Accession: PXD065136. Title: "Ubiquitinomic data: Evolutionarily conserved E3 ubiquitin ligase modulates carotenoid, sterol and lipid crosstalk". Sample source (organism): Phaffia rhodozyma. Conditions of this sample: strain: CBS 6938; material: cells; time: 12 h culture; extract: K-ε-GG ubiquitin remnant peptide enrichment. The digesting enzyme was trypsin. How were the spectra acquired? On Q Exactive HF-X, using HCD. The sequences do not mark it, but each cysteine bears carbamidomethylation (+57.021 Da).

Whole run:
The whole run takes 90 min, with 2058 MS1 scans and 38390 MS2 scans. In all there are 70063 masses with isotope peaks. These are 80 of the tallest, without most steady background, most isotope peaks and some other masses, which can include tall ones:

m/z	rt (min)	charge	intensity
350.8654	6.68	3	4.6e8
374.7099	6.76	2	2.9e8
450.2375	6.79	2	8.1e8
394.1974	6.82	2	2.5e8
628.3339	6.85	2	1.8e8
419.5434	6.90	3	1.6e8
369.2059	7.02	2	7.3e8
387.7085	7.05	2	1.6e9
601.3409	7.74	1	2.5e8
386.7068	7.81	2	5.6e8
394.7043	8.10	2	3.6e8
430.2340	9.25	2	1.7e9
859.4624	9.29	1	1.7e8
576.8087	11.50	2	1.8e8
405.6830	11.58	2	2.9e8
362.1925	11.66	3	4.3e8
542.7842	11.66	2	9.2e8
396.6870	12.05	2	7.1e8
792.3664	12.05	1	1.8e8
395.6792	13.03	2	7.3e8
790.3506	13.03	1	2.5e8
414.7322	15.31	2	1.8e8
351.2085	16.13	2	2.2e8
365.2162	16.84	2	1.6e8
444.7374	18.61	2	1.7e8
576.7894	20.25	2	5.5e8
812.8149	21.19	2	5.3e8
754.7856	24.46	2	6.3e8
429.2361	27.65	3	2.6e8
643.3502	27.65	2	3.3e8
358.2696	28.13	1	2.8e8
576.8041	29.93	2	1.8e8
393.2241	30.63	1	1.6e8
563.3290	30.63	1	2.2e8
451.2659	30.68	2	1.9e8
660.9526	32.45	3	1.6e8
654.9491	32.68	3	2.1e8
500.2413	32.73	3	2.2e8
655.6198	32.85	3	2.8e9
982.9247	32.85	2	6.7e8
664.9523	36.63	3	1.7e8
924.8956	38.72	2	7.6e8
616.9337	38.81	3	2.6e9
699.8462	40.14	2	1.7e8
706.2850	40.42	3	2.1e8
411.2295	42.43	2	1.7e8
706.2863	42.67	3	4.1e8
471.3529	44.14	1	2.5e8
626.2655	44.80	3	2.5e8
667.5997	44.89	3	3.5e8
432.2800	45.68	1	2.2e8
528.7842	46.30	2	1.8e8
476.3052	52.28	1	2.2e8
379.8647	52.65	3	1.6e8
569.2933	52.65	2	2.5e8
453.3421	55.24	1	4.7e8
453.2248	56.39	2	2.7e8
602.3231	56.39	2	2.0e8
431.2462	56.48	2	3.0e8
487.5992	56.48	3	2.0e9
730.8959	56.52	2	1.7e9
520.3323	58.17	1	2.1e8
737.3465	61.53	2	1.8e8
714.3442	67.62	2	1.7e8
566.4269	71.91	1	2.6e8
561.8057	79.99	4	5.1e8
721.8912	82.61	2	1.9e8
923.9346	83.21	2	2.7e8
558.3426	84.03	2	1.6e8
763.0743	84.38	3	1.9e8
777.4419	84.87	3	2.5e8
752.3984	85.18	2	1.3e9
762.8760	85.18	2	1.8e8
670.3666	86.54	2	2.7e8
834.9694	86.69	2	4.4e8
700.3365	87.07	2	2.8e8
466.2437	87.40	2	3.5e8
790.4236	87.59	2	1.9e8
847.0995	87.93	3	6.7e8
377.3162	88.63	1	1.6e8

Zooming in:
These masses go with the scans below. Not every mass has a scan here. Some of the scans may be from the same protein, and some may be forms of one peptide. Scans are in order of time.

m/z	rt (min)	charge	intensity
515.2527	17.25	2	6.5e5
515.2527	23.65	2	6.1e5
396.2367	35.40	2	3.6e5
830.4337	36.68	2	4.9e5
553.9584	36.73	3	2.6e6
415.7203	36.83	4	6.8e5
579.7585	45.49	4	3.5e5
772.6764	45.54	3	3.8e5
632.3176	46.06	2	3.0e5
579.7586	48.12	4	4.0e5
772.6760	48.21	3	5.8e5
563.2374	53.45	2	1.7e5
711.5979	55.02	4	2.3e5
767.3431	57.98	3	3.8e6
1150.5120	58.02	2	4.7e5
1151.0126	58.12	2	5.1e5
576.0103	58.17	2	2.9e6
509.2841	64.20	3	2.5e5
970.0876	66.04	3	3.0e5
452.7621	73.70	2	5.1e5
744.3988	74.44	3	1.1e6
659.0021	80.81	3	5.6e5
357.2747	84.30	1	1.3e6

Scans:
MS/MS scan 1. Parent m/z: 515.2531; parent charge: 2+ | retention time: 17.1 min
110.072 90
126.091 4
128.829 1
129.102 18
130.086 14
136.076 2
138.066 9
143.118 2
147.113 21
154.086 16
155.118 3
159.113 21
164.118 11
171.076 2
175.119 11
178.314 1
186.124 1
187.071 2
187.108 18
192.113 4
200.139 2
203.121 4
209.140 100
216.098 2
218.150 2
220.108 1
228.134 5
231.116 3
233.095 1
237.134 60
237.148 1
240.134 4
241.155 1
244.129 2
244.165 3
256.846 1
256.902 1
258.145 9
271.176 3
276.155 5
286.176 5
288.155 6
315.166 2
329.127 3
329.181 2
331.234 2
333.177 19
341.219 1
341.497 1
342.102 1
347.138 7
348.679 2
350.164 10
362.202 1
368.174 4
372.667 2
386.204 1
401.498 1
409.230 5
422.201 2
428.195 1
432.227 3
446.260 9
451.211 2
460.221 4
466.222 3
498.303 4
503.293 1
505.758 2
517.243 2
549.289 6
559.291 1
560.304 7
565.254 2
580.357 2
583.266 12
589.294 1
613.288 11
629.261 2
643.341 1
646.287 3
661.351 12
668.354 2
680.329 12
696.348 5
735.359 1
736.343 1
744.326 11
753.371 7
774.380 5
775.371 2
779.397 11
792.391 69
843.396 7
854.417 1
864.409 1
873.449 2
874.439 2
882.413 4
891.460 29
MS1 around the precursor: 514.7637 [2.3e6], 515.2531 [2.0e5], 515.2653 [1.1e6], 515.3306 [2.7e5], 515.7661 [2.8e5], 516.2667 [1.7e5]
Putative peptide: SVVMGM(ox)PHR (0.90); alternatively SVVM(ox)GMPHR (0.05)
Explained peaks (top candidate):
110.07	imm(H)
159.11	a2
175.12	y1
187.11	b2
286.18	b3
372.67	y6++
409.23	y3
422.20	y7++
428.20	b8++
549.29	y5-CH4SO
613.29	y5
680.33	y6-CH4SO
744.33	y6
779.40	y7-CH4SO
843.40	y7
Looks chimeric with: HVMTNLGEK [z=2] - y1 147.11, b2 237.13, y2 276.16, y3 333.18, b3 368.17, y4 446.26, y5 560.30, b5 583.27, y6 661.35, b6 696.35, b7 753.37, y7 792.39, b8 882.41, y8 891.46

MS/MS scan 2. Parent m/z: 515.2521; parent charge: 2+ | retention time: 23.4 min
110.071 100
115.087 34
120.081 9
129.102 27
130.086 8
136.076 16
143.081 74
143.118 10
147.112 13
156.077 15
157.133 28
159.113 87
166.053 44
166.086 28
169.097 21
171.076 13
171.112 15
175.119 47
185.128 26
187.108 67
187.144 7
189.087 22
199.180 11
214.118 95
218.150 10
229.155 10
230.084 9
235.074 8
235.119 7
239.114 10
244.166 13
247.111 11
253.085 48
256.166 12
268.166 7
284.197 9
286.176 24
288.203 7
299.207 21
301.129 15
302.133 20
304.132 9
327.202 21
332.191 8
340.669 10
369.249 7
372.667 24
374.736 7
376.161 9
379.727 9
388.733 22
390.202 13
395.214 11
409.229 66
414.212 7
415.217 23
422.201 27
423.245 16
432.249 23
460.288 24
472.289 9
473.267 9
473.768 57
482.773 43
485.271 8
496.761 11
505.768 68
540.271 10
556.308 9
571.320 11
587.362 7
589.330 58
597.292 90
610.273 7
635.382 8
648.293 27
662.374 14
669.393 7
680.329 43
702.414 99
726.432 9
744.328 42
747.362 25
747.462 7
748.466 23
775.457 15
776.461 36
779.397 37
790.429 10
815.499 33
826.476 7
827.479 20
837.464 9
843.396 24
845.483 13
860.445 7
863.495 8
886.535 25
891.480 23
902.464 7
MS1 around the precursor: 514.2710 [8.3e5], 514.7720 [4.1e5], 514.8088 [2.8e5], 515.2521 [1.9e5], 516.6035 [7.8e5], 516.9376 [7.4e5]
Same precursor as scan 1, but 6 min later. A modification may sit on another residue here, which would move the fragments between the two sites. Recurring here: scan 1's b2, b3, y1, y3, y6, y6++, y7 and y7++.
Putative peptide: SVVM(ox)GMPHR (0.99)
Explained peaks:
110.07	imm(H)
159.11	a2
169.10	b2-H2O
175.12	y1
187.11	b2
268.17	b3-H2O
286.18	b3
304.13	internal VM(ox)G
340.67	y6-CH4SO++
372.67	y6++
390.20	y7-CH4SO++
409.23	y3
422.20	y7++
540.27	y4
597.29	y5
680.33	y6-CH4SO
744.33	y6
779.40	y7-CH4SO
843.40	y7

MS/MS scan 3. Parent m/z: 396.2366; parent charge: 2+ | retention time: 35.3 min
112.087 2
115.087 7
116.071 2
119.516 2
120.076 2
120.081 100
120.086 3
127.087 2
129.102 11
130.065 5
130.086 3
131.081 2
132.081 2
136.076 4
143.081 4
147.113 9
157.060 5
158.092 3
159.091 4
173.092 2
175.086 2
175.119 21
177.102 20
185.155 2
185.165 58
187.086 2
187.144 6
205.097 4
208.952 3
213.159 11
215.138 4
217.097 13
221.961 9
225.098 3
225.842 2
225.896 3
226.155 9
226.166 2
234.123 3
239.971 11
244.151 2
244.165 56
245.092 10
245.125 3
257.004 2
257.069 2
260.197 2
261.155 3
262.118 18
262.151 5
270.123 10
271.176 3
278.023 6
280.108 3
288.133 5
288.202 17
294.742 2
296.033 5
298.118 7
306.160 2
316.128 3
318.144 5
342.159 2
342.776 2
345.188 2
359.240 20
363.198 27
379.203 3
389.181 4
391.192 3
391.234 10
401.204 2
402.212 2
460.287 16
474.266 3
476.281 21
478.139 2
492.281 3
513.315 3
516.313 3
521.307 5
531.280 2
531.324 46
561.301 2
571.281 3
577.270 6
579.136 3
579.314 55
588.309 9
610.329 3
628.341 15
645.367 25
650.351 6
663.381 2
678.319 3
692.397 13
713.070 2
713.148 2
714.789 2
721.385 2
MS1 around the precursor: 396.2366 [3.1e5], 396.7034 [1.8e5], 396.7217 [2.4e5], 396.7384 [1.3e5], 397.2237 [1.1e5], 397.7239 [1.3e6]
Putative peptide: VISTFPK (0.99)
Explained peaks:
120.08	imm(F)
129.10	y1-H2O
130.09	y1-NH3
147.11	y1
185.17	a2
213.16	b2
226.16	y2-H2O
244.17	y2
391.23	y3
474.27	y4-H2O
492.28	y4
561.30	y5-H2O
579.31	y5
692.40	y6
Looks chimeric with: FNATALR [z=2] - y1 175.12, b2 262.12, y2 288.20, y3 359.24, y4 460.29, y5 531.32, y6 645.37

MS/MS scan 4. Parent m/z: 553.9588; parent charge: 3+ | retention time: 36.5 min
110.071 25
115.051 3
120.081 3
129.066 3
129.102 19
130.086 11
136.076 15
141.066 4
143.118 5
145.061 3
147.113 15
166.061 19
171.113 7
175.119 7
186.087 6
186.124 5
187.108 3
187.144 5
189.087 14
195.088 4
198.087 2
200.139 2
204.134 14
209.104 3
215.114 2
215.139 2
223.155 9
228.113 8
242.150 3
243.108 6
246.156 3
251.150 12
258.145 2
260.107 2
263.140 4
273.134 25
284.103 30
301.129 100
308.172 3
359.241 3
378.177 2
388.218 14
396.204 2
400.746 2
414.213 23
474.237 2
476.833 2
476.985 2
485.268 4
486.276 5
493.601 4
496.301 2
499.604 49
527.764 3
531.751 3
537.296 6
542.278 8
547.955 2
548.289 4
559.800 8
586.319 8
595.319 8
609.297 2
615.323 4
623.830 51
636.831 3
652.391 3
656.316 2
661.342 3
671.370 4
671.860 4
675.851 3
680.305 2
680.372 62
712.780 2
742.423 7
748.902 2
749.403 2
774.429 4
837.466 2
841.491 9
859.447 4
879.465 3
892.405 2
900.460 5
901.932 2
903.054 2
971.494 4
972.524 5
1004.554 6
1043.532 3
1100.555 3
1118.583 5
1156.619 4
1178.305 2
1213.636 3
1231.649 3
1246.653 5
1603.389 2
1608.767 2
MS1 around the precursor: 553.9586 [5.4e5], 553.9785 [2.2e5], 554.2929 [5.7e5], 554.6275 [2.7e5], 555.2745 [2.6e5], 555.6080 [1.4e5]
Putative peptide: YHLGANYVRPTPSGK (0.99)
Explained peaks:
110.07	imm(H)
129.07	internal GA
129.10	y1-H2O
130.09	y1-NH3
136.08	imm(Y)
143.12	internal LG-CO
145.06	internal SG
147.11	y1
171.11	internal LG
186.09	internal AN
186.12	y2-H2O
187.11	y2-NH3
204.13	y2
223.16	internal HL-CO
242.15	internal LGA
243.11	internal GAN
251.15	internal HL
263.14	internal YV
273.13	a2
301.13	b2
308.17	internal HLG
388.22	y4
396.20	b3-H2O
414.21	b3
499.60	y14+++
547.96	prec-H2O+++
548.29	prec-H2O+++ isotope
559.80	y10++
586.32	y6
595.32	y11++
615.32	y12-NH3++
623.83	y12++
636.83	b11++
656.32	b6
671.37	y13-H2O++
671.86	y13-NH3++
680.37	y13++
742.42	y7
748.90	y14++
749.40	y14++ isotope
841.49	y8
1004.55	y9
1246.65	y12

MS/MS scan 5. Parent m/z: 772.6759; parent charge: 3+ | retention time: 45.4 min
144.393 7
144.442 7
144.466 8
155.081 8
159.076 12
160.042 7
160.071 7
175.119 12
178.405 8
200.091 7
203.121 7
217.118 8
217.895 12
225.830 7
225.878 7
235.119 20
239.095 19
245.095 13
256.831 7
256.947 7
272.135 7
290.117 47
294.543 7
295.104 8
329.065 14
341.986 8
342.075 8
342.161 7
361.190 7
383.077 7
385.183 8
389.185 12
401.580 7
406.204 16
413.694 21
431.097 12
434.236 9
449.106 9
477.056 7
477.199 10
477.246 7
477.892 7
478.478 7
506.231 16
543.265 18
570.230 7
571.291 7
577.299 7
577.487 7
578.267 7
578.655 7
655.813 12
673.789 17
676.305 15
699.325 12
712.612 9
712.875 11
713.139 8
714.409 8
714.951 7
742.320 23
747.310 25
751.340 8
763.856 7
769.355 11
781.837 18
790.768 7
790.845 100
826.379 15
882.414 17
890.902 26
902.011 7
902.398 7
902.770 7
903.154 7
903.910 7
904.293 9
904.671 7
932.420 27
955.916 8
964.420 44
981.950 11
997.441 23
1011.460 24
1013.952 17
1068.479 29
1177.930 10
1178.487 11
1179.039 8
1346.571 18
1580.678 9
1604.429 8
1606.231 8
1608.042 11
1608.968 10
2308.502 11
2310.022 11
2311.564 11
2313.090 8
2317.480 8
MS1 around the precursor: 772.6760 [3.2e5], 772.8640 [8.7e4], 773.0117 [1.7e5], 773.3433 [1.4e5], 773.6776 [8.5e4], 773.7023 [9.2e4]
Putative peptide: TGMVM(ox)SLPHGYDGQGPEHSSGR (0.99)
Explained peaks:
155.08	internal GP
159.08	b2
175.12	y1
235.12	internal PH
272.14	y5++
290.12	b3
361.19	a4
385.18	y7++
389.19	b4
406.20	y4
413.69	y8++
506.23	y10++
543.27	y5
570.23	internal PHGYD
673.79	y13++
676.31	y19+++
742.32	y14++
751.34	y7-H2O
769.36	y7
781.84	y15-H2O++
790.85	y15++
826.38	y8
890.90	y17++
932.42	y18-CH4SO++
955.92	b18++
964.42	y18++
981.95	y19-CH4SO++
1011.46	y10
1013.95	y19++
1346.57	y13
1580.68	y15

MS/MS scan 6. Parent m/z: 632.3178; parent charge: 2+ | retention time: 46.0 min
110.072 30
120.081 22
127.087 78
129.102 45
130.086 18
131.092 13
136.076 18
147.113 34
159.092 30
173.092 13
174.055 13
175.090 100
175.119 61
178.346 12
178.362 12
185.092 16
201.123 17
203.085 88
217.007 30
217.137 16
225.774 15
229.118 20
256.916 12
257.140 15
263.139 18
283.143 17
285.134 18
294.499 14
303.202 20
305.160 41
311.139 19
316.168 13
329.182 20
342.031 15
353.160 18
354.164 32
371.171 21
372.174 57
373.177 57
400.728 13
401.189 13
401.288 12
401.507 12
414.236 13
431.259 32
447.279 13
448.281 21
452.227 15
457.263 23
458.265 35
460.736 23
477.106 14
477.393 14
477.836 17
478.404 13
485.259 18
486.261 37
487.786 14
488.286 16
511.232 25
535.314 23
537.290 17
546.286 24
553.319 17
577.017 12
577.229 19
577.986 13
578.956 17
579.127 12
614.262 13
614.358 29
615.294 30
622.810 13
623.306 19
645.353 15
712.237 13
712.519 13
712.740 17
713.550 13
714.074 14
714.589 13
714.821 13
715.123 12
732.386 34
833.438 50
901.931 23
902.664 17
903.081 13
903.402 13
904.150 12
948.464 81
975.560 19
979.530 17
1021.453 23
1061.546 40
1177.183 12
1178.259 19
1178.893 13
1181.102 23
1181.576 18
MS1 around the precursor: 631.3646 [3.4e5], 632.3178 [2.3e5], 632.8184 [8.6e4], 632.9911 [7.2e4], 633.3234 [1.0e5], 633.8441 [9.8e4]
Putative peptide: AMIDTSVDQGVK (0.99)
Explained peaks:
129.10	y1-H2O
130.09	y1-NH3
147.11	y1
175.09	a2
203.09	b2
303.20	y3
316.17	b3
414.24	y4-NH3
431.26	y4
546.29	y5
623.31	prec-H2O++
645.35	y6
732.39	y7
833.44	y8
948.46	y9
1061.55	y10

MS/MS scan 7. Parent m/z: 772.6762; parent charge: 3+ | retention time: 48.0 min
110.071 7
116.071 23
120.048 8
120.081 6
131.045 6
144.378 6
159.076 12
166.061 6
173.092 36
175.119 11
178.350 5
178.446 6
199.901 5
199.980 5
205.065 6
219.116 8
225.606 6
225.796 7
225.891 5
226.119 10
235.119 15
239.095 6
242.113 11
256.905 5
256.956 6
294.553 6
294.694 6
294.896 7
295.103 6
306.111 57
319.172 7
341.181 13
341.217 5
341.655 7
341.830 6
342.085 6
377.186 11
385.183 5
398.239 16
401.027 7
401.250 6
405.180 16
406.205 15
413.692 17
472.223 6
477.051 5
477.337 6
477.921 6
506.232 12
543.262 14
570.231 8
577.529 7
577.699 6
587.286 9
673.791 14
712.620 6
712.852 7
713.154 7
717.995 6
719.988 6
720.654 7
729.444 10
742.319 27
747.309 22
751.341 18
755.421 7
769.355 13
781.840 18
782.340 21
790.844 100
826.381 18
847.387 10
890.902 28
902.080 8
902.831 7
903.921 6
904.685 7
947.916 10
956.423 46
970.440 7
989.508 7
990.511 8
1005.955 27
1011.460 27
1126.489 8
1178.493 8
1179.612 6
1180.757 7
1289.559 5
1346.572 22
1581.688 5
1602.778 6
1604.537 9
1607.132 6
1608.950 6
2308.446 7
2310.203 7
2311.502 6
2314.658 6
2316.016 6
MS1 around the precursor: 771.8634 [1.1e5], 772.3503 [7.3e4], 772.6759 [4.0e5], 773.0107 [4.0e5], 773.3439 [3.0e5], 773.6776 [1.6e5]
Same precursor as scan 5, but 3 min later. A modification may sit on another residue here, which would move the fragments between the two sites. Shared peaks include that scan's y8++, y10, y10++, y13, y13++, y14++, y15++ and y17++.
Putative peptide: TGM(ox)VMSLPHGYDGQGPEHSSGR (0.99)
Explained peaks:
110.07	imm(H)
159.08	b2
175.12	y1
205.07	internal GM(ox)
235.12	internal PH
242.11	b3-CH4SO
306.11	b3
319.17	y3
341.18	b4-CH4SO
377.19	a4
385.18	y7++
405.18	b4
406.21	y4
413.69	y8++
472.22	b5-CH4SO
506.23	y10++
543.26	y5
570.23	internal PHGYD
673.79	y13++
719.99	y20+++
742.32	y14++
751.34	y7-H2O
769.36	y7
781.84	y15-H2O++
782.34	y15-H2O++ isotope
790.84	y15++
826.38	y8
847.39	y16++
890.90	y17++
947.92	y18-NH3++
956.42	y18++
970.44	b9
1005.96	y19++
1011.46	y10
1126.49	y11
1289.56	y12
1346.57	y13
2316.02	prec

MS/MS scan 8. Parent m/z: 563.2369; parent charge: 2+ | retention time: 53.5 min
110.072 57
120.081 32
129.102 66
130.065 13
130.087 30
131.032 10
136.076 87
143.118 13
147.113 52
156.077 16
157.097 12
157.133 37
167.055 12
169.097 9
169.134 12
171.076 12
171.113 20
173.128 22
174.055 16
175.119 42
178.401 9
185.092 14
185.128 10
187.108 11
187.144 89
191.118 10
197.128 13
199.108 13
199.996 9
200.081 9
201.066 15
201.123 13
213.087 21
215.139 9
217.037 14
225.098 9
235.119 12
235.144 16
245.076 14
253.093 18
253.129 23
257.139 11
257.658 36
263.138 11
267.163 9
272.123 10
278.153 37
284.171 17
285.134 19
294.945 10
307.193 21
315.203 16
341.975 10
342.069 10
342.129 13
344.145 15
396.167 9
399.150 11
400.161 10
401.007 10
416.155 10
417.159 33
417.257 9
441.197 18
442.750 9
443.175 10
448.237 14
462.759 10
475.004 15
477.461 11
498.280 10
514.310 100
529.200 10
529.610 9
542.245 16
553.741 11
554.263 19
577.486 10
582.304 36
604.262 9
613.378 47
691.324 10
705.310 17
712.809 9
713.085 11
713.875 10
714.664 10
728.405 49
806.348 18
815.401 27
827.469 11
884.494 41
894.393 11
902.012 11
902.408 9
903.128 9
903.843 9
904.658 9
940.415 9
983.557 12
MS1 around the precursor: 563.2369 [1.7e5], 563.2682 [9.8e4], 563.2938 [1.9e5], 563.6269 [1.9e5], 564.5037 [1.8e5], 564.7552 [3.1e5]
Putative peptide: not identified

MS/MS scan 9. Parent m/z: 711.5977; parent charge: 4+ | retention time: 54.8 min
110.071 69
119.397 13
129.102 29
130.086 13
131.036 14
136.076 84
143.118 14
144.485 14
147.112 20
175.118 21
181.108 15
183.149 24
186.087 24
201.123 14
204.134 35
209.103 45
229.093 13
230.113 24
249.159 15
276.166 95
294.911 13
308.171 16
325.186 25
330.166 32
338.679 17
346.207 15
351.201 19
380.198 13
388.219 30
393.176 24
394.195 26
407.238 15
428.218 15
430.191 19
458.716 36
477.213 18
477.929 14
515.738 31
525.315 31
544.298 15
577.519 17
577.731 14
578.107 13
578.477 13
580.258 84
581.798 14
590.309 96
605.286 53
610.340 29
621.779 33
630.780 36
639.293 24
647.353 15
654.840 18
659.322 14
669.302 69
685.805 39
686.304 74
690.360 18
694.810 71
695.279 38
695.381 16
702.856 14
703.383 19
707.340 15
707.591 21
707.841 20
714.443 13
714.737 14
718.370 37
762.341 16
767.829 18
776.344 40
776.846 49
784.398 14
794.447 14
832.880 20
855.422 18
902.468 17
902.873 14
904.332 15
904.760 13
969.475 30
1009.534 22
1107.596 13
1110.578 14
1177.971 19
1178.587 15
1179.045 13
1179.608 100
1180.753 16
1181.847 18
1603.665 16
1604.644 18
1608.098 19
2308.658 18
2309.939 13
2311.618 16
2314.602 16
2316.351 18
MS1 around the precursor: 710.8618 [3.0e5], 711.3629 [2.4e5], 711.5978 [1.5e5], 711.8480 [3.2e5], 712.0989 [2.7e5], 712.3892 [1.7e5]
Putative peptide: HAVVHDQENETQYIPLNHLGSDQAK (0.99)
Explained peaks:
110.07	imm(H)
129.10	y1-H2O
130.09	y1-NH3
136.08	imm(Y)
147.11	y1
181.11	a2
201.12	y2-NH3
209.10	b2
230.11	internal TQ
308.17	b3
325.19	internal PLN
330.17	b6++
346.21	y3
393.18	internal TQY
394.20	b7++
407.24	b4
428.22	y8++
458.72	b8++
515.74	b9++
544.30	b5
580.26	b10++
581.80	y11-NH3++
590.31	y11++
605.29	y6
621.78	b11-H2O++
630.78	b11++
659.32	b6
685.81	b12-H2O++
686.30	b12-NH3++
694.81	b12++
707.34	prec-NH3++++
707.59	prec-NH3++++ isotope
707.84	prec-NH3++++ 2nd isotope
718.37	y7
767.83	b13-NH3++
776.34	b13++
776.85	b13++ isotope
832.88	b14++
855.42	y8
969.48	y9
1179.61	y11

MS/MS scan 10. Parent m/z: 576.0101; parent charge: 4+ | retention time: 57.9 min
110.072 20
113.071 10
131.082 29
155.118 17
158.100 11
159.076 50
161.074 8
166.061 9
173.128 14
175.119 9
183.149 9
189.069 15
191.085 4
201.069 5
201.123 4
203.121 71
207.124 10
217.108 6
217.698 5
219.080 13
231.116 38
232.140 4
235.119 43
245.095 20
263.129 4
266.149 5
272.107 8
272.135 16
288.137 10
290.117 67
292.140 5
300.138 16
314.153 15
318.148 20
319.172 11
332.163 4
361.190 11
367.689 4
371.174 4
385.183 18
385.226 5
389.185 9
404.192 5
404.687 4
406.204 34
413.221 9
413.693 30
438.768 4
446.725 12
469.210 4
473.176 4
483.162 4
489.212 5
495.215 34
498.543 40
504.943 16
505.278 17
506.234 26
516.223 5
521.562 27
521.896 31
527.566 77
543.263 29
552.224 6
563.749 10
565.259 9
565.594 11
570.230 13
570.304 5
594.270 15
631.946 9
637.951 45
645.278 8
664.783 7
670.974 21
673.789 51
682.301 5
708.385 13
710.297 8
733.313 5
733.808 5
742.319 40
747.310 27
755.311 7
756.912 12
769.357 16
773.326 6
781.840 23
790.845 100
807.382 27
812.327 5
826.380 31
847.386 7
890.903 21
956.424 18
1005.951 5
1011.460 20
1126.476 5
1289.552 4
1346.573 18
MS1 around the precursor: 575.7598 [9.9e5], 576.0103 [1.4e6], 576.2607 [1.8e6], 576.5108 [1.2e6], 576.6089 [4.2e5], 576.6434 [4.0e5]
Putative peptide: TGMVMSLPHGYDGQGPEHSSGR isolated at M+1 (0.99)
Explained peaks:
110.07	imm(H)
131.08	a2
159.08	b2
161.07	internal GM-CO
173.13	internal SL-CO
175.12	y1
189.07	internal GM
191.09	internal MS-CO
201.07	internal MS-H2O
201.12	internal SL
203.12	internal MV-CO
207.12	internal PH-CO
219.08	internal MS
231.12	internal MV
232.14	y2
235.12	internal PH
263.13	y5-H2O++
272.11	b3-H2O
272.14	y5++
288.14	internal GMV
290.12	b3
292.14	internal PHG
300.14	internal VMS-H2O
314.15	internal MSL-H2O
318.15	internal VMS
319.17	y3
332.16	internal MSL
361.19	a4
371.17	b4-H2O
385.18	y7++
389.19	b4
404.69	y8-H2O++
406.20	y4
413.69	y8++
469.21	y9-NH3++
473.18	internal HGYD
495.22	y14+++
527.57	y15+++
543.26	y5
563.75	y11++
565.26	y16+++
565.59	y16+++ isotope
570.23	internal PHGYD
594.27	y17+++
637.95	y18+++
670.97	y19+++
733.31	y14-H2O++
733.81	y14-NH3++
742.32	y14++
769.36	y7
781.84	y15-H2O++
790.85	y15++
826.38	y8
847.39	y16++
890.90	y17++
956.42	y18++
1005.95	y19++
1126.48	y11
1346.57	b13

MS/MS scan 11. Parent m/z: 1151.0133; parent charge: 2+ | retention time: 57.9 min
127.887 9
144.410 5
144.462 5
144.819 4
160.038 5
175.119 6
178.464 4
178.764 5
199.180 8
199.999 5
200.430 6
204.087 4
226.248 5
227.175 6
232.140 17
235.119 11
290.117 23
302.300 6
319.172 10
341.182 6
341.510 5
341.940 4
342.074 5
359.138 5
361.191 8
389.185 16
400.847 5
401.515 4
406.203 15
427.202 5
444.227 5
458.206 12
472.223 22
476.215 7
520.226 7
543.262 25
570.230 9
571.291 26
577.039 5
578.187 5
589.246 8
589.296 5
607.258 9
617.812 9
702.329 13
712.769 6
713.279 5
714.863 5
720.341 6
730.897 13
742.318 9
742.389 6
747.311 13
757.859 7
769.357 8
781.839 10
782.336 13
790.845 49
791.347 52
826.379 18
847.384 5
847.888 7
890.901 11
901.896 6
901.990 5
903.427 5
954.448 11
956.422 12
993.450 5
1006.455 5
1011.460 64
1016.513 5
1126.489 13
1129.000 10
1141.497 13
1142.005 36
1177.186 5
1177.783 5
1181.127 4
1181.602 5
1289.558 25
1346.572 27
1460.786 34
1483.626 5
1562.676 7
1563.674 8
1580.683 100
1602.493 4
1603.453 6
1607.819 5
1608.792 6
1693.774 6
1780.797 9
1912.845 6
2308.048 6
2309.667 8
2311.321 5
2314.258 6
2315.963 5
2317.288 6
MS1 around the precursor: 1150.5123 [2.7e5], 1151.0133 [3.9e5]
Putative peptide: TGMVMSLPHGYDGQGPEHSSGR isolated at M+1 (0.99)
Explained peaks:
175.12	y1
232.14	y2
235.12	internal PH
290.12	b3
319.17	y3
361.19	a4
389.19	b4
406.20	y4
520.23	b5
543.26	y5
570.23	internal PHGYD
589.25	b6-H2O
607.26	b6
702.33	b7-H2O
720.34	b7
742.32	y14++
769.36	y7
781.84	y15-H2O++
782.34	y15-NH3++
790.85	y15++
791.35	y15++ isotope
826.38	y8
847.38	y16++
847.89	y16++ isotope
890.90	y17++
954.45	b9
956.42	y18++
1126.49	y11
1141.50	prec-H2O++
1142.01	prec-NH3++
1289.56	b12
1483.63	y14
1562.68	y15-H2O
1563.67	y15-H2O isotope
1580.68	y15
1693.77	y16
1780.80	y17

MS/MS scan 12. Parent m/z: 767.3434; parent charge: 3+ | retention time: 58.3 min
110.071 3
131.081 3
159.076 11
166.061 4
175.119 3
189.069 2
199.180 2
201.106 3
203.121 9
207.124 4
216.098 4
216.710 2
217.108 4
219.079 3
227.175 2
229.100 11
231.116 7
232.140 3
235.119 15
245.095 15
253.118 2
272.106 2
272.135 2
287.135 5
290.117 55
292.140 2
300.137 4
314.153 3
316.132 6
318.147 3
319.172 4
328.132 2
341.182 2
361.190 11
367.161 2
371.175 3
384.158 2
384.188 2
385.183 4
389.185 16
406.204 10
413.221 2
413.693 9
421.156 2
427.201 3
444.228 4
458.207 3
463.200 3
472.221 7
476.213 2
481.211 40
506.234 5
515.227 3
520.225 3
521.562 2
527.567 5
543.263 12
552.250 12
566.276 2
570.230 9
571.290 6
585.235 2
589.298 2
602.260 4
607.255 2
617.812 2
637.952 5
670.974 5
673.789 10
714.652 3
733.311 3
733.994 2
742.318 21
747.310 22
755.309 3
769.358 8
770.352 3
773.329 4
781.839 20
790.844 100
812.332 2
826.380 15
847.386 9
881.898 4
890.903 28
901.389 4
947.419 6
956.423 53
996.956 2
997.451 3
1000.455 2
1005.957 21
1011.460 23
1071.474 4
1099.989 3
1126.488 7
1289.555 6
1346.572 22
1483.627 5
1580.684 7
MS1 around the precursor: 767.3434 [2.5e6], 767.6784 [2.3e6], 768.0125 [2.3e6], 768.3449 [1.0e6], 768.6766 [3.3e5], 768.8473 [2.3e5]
Compared with scan 5, the neutral mass is about 16.00 Da lighter. Recurring here: scan 5's y7, y7++, y8, y8++, y14++, y15, y15++ and y17++. Moved by the same mass, divided by the ion's charge: scan 5's y18++ to 956.42, y19++ to 1005.96, y19+++ to 670.97.
Putative peptide: TGMVMSLPHGYDGQGPEHSSGR (0.99)
Explained peaks:
110.07	imm(H)
131.08	a2
159.08	b2
175.12	y1
189.07	internal GM
203.12	internal MV-CO
207.12	internal PH-CO
219.08	internal MS
231.12	internal MV
232.14	y2
235.12	internal PH
272.11	b3-H2O
272.14	y5++
290.12	b3
292.14	internal PHG
300.14	internal VMS-H2O
318.15	internal VMS
319.17	y3
361.19	a4
371.18	b4-H2O
385.18	y7++
389.19	b4
406.20	y4
413.69	y8++
520.23	b5
543.26	y5
570.23	internal PHGYD
607.26	b6
670.97	y19+++
673.79	b13++
714.65	y20+++
733.31	y14-H2O++
742.32	y14++
769.36	y7
781.84	y15-H2O++
790.84	y15++
826.38	y8
847.39	y16++
881.90	y17-H2O++
890.90	y17++
947.42	y18-H2O++
956.42	y18++
996.96	y19-H2O++
997.45	y19-NH3++
1005.96	y19++
1071.47	y20++
1099.99	y21++
1126.49	y11
1289.56	b12
1483.63	y14
1580.68	y15

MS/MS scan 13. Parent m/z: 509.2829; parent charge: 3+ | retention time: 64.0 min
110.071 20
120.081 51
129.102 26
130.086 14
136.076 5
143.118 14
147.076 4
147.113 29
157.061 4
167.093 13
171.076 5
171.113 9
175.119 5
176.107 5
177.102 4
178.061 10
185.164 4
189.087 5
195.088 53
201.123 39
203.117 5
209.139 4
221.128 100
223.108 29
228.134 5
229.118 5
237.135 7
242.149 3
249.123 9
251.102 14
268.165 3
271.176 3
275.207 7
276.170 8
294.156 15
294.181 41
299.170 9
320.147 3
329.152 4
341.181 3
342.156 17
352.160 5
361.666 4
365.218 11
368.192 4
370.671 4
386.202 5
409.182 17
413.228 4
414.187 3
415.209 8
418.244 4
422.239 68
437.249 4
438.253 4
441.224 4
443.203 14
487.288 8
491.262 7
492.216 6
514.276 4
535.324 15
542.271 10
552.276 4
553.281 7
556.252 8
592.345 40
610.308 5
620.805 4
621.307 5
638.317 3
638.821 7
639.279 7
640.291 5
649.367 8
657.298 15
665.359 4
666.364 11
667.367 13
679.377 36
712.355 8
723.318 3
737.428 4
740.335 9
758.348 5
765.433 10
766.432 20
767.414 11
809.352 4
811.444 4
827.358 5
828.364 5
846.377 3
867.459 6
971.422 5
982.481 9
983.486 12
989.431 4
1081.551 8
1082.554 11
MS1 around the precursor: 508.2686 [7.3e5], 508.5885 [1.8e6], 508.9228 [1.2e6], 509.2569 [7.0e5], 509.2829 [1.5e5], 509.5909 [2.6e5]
Putative peptide: DIGIQYVHIPDKK (0.30); alternatively anything else (0.70)
Explained peaks:
110.07	imm(H)
129.10	y1-H2O
130.09	y1-NH3
136.08	imm(Y)
147.11	y1
201.12	a2
229.12	b2
275.21	y2
487.29	y4
649.37	y11++
737.43	y6
Looks chimeric with: TFGHVDTSSGLGAFK [z=3] - b2 249.12, y2 294.18, y3 365.22, y4 422.24, b4 443.20, y5 535.32, b5 542.27, y6 592.35, b6 657.30, y7 679.38, b7 758.35, y9 867.46, y10 982.48, b10 989.43, y11 1081.55

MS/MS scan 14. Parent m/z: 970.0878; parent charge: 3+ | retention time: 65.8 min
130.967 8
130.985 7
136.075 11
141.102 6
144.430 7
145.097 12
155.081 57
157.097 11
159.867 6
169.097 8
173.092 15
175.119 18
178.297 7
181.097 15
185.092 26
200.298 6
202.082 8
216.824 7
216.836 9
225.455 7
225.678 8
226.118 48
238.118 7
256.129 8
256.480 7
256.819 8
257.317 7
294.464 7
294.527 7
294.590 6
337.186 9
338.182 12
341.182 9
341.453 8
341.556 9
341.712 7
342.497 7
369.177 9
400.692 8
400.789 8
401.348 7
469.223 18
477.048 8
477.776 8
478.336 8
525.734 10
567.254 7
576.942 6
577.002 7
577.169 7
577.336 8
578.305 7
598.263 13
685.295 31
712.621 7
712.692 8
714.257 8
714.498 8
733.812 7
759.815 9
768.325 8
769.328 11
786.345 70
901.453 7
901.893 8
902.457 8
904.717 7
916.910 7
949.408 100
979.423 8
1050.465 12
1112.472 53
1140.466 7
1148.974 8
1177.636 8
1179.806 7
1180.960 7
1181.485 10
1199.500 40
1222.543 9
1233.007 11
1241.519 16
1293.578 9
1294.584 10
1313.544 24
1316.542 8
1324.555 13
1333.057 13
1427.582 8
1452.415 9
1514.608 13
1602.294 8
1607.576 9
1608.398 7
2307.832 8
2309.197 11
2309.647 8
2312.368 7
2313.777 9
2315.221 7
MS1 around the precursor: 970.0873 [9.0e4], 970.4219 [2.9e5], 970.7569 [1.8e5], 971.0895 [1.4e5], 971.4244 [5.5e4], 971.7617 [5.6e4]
Putative peptide: ATAPSPSPHDNFATSNNSYYTSEMYR (0.99)
Explained peaks:
136.08	imm(Y)
141.10	internal AP-CO
145.10	a2
155.08	b2-H2O
157.10	internal PS-CO
169.10	internal AP
173.09	b2
175.12	y1
185.09	internal PS
202.08	internal SN
226.12	b3-H2O
238.12	internal APS-H2O
256.13	internal APS
338.18	y2
341.18	b4
369.18	internal PSPS
469.22	y3
598.26	y4
685.30	y5
768.33	y6-H2O
769.33	y6-NH3
786.35	y6
949.41	y7
1112.47	y8
1140.47	y19-NH3++
1148.97	y19++
1181.49	y9-H2O
1199.50	y9
1222.54	b12
1293.58	b13
1294.58	b13 isotope
1313.54	y10
1324.56	y23-NH3++
1333.06	y23++
1427.58	y11
1514.61	y12

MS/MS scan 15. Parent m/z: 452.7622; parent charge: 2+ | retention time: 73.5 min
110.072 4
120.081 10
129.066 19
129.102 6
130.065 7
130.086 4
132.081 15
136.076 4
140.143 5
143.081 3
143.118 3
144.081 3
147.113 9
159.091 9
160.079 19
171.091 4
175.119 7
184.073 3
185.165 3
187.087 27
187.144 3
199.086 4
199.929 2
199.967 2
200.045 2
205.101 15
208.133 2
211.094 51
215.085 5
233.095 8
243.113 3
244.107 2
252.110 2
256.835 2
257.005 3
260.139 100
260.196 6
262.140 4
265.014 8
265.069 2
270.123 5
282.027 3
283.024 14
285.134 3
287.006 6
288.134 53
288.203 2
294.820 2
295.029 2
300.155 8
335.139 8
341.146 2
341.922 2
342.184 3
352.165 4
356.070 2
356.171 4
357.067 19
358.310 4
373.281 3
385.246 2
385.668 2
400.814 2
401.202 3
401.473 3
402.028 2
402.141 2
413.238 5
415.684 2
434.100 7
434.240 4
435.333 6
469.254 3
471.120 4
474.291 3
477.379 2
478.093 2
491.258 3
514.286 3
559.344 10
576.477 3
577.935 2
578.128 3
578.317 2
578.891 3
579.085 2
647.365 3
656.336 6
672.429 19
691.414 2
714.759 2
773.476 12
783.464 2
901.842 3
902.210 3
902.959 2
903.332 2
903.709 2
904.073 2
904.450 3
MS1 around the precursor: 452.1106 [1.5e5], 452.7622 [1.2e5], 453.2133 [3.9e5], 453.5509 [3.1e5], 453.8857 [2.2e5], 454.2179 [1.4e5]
Putative peptide: MTLGEIIK (0.90)
Explained peaks:
129.10	y1-H2O
130.09	y1-NH3
147.11	y1
205.10	a2
215.09	b2-H2O
233.10	b2
260.20	y2
373.28	y3
559.34	y5
672.43	y6
773.48	y7

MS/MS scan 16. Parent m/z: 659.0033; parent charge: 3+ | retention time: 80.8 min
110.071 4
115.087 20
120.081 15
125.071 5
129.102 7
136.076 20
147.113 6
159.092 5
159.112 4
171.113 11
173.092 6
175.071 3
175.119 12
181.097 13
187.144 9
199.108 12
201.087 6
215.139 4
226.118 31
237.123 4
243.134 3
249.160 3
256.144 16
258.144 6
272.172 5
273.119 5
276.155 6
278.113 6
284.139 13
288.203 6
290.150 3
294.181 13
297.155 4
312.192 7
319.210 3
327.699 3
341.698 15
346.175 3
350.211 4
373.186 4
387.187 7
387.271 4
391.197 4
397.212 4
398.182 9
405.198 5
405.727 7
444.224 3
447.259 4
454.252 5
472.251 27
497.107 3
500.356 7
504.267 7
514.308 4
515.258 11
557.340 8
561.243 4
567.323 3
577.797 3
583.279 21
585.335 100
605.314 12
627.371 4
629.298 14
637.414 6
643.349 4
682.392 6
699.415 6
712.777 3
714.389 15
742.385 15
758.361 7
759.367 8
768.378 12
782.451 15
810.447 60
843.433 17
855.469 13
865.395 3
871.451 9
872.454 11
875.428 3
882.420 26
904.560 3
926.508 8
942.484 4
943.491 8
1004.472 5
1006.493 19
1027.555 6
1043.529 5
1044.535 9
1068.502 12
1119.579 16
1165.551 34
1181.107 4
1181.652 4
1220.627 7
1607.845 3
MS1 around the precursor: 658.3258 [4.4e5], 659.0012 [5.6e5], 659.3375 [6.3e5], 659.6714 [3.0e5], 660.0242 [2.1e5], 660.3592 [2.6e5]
Putative peptide: SRVELPQPWNYTVEEK (0.99)
Explained peaks:
129.10	y1-H2O
136.08	imm(Y)
147.11	y1
159.09	imm(W)
215.14	internal EL-CO
226.12	internal PQ
243.13	internal EL
256.14	internal PW-CO
258.14	y2-H2O
276.16	y2
278.11	internal NY
284.14	internal PW
341.70	b6++
387.19	y3-H2O
397.21	b7-NH3++
398.18	internal PWN
405.20	y3
405.73	b7++
454.25	b8++
472.25	b4
504.27	y4
557.34	a5
561.24	internal PWNY
567.32	b5-H2O
583.28	y9++
585.34	b5
605.31	y5
682.39	b6
768.38	y6
782.45	a7
810.45	b7
865.40	y7-NH3
882.42	y7
1068.50	y8
1165.55	y9

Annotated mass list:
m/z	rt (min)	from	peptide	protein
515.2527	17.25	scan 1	SVVMGM(ox)PHR (site uncertain)	2-oxoglutarate dehydrogenase, mitochondrial (A0A0F7SJU1)
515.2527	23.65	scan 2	SVVM(ox)GMPHR	2-oxoglutarate dehydrogenase, mitochondrial (A0A0F7SJU1)
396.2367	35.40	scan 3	VISTFPK	2-oxoglutarate dehydrogenase, mitochondrial (A0A0F7SJU1)
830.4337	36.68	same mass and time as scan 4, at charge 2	YHLGANYVRPTPSGK	2-oxoglutarate dehydrogenase, mitochondrial (A0A0F7SJU1)
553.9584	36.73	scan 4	YHLGANYVRPTPSGK	2-oxoglutarate dehydrogenase, mitochondrial (A0A0F7SJU1)
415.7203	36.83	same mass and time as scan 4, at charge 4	YHLGANYVRPTPSGK	2-oxoglutarate dehydrogenase, mitochondrial (A0A0F7SJU1)
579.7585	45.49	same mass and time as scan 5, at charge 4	TGMVM(ox)SLPHGYDGQGPEHSSGR	2-oxoglutarate dehydrogenase, mitochondrial (A0A0F7SJU1)
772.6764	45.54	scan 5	TGMVM(ox)SLPHGYDGQGPEHSSGR	2-oxoglutarate dehydrogenase, mitochondrial (A0A0F7SJU1)
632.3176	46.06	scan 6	AMIDTSVDQGVK	2-oxoglutarate dehydrogenase, mitochondrial (A0A0F7SJU1)
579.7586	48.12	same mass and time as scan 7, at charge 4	TGM(ox)VMSLPHGYDGQGPEHSSGR	2-oxoglutarate dehydrogenase, mitochondrial (A0A0F7SJU1)
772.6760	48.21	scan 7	TGM(ox)VMSLPHGYDGQGPEHSSGR	2-oxoglutarate dehydrogenase, mitochondrial (A0A0F7SJU1)
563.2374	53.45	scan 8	unassigned	-
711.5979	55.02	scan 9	HAVVHDQENETQYIPLNHLGSDQAK	2-oxoglutarate dehydrogenase, mitochondrial (A0A0F7SJU1)
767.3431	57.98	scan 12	TGMVMSLPHGYDGQGPEHSSGR	2-oxoglutarate dehydrogenase, mitochondrial (A0A0F7SJU1)
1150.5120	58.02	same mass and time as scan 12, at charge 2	TGMVMSLPHGYDGQGPEHSSGR	2-oxoglutarate dehydrogenase, mitochondrial (A0A0F7SJU1)
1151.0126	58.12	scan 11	TGMVMSLPHGYDGQGPEHSSGR isolated at M+1	2-oxoglutarate dehydrogenase, mitochondrial (A0A0F7SJU1)
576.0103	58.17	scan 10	TGMVMSLPHGYDGQGPEHSSGR isolated at M+1	2-oxoglutarate dehydrogenase, mitochondrial (A0A0F7SJU1)
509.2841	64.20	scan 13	DIGIQYVHIPDKK (only a guess)	2-oxoglutarate dehydrogenase, mitochondrial (A0A0F7SJU1), if the peptide is right
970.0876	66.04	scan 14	ATAPSPSPHDNFATSNNSYYTSEMYR	2-oxoglutarate dehydrogenase, mitochondrial (A0A0F7SJU1)
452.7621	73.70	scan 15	MTLGEIIK	2-oxoglutarate dehydrogenase, mitochondrial (A0A0F7SJU1)
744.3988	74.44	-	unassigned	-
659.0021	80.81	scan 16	SRVELPQPWNYTVEEK	2-oxoglutarate dehydrogenase, mitochondrial (A0A0F7SJU1)
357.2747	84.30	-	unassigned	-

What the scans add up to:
- Scans 1, 2, 3, 4, 5, 6, 7, 9, 10, 11, 12, 14, 15 and 16: 9 peptides of 2-oxoglutarate dehydrogenase, mitochondrial (A0A0F7SJU1, Phaffia rhodozyma). These scans cover residues 33-58, 195-202, 230-245, 286-306, 343-357, 613-619, 680-704 and 765-786 of its 1013 residues. Scan 13 may belong here too.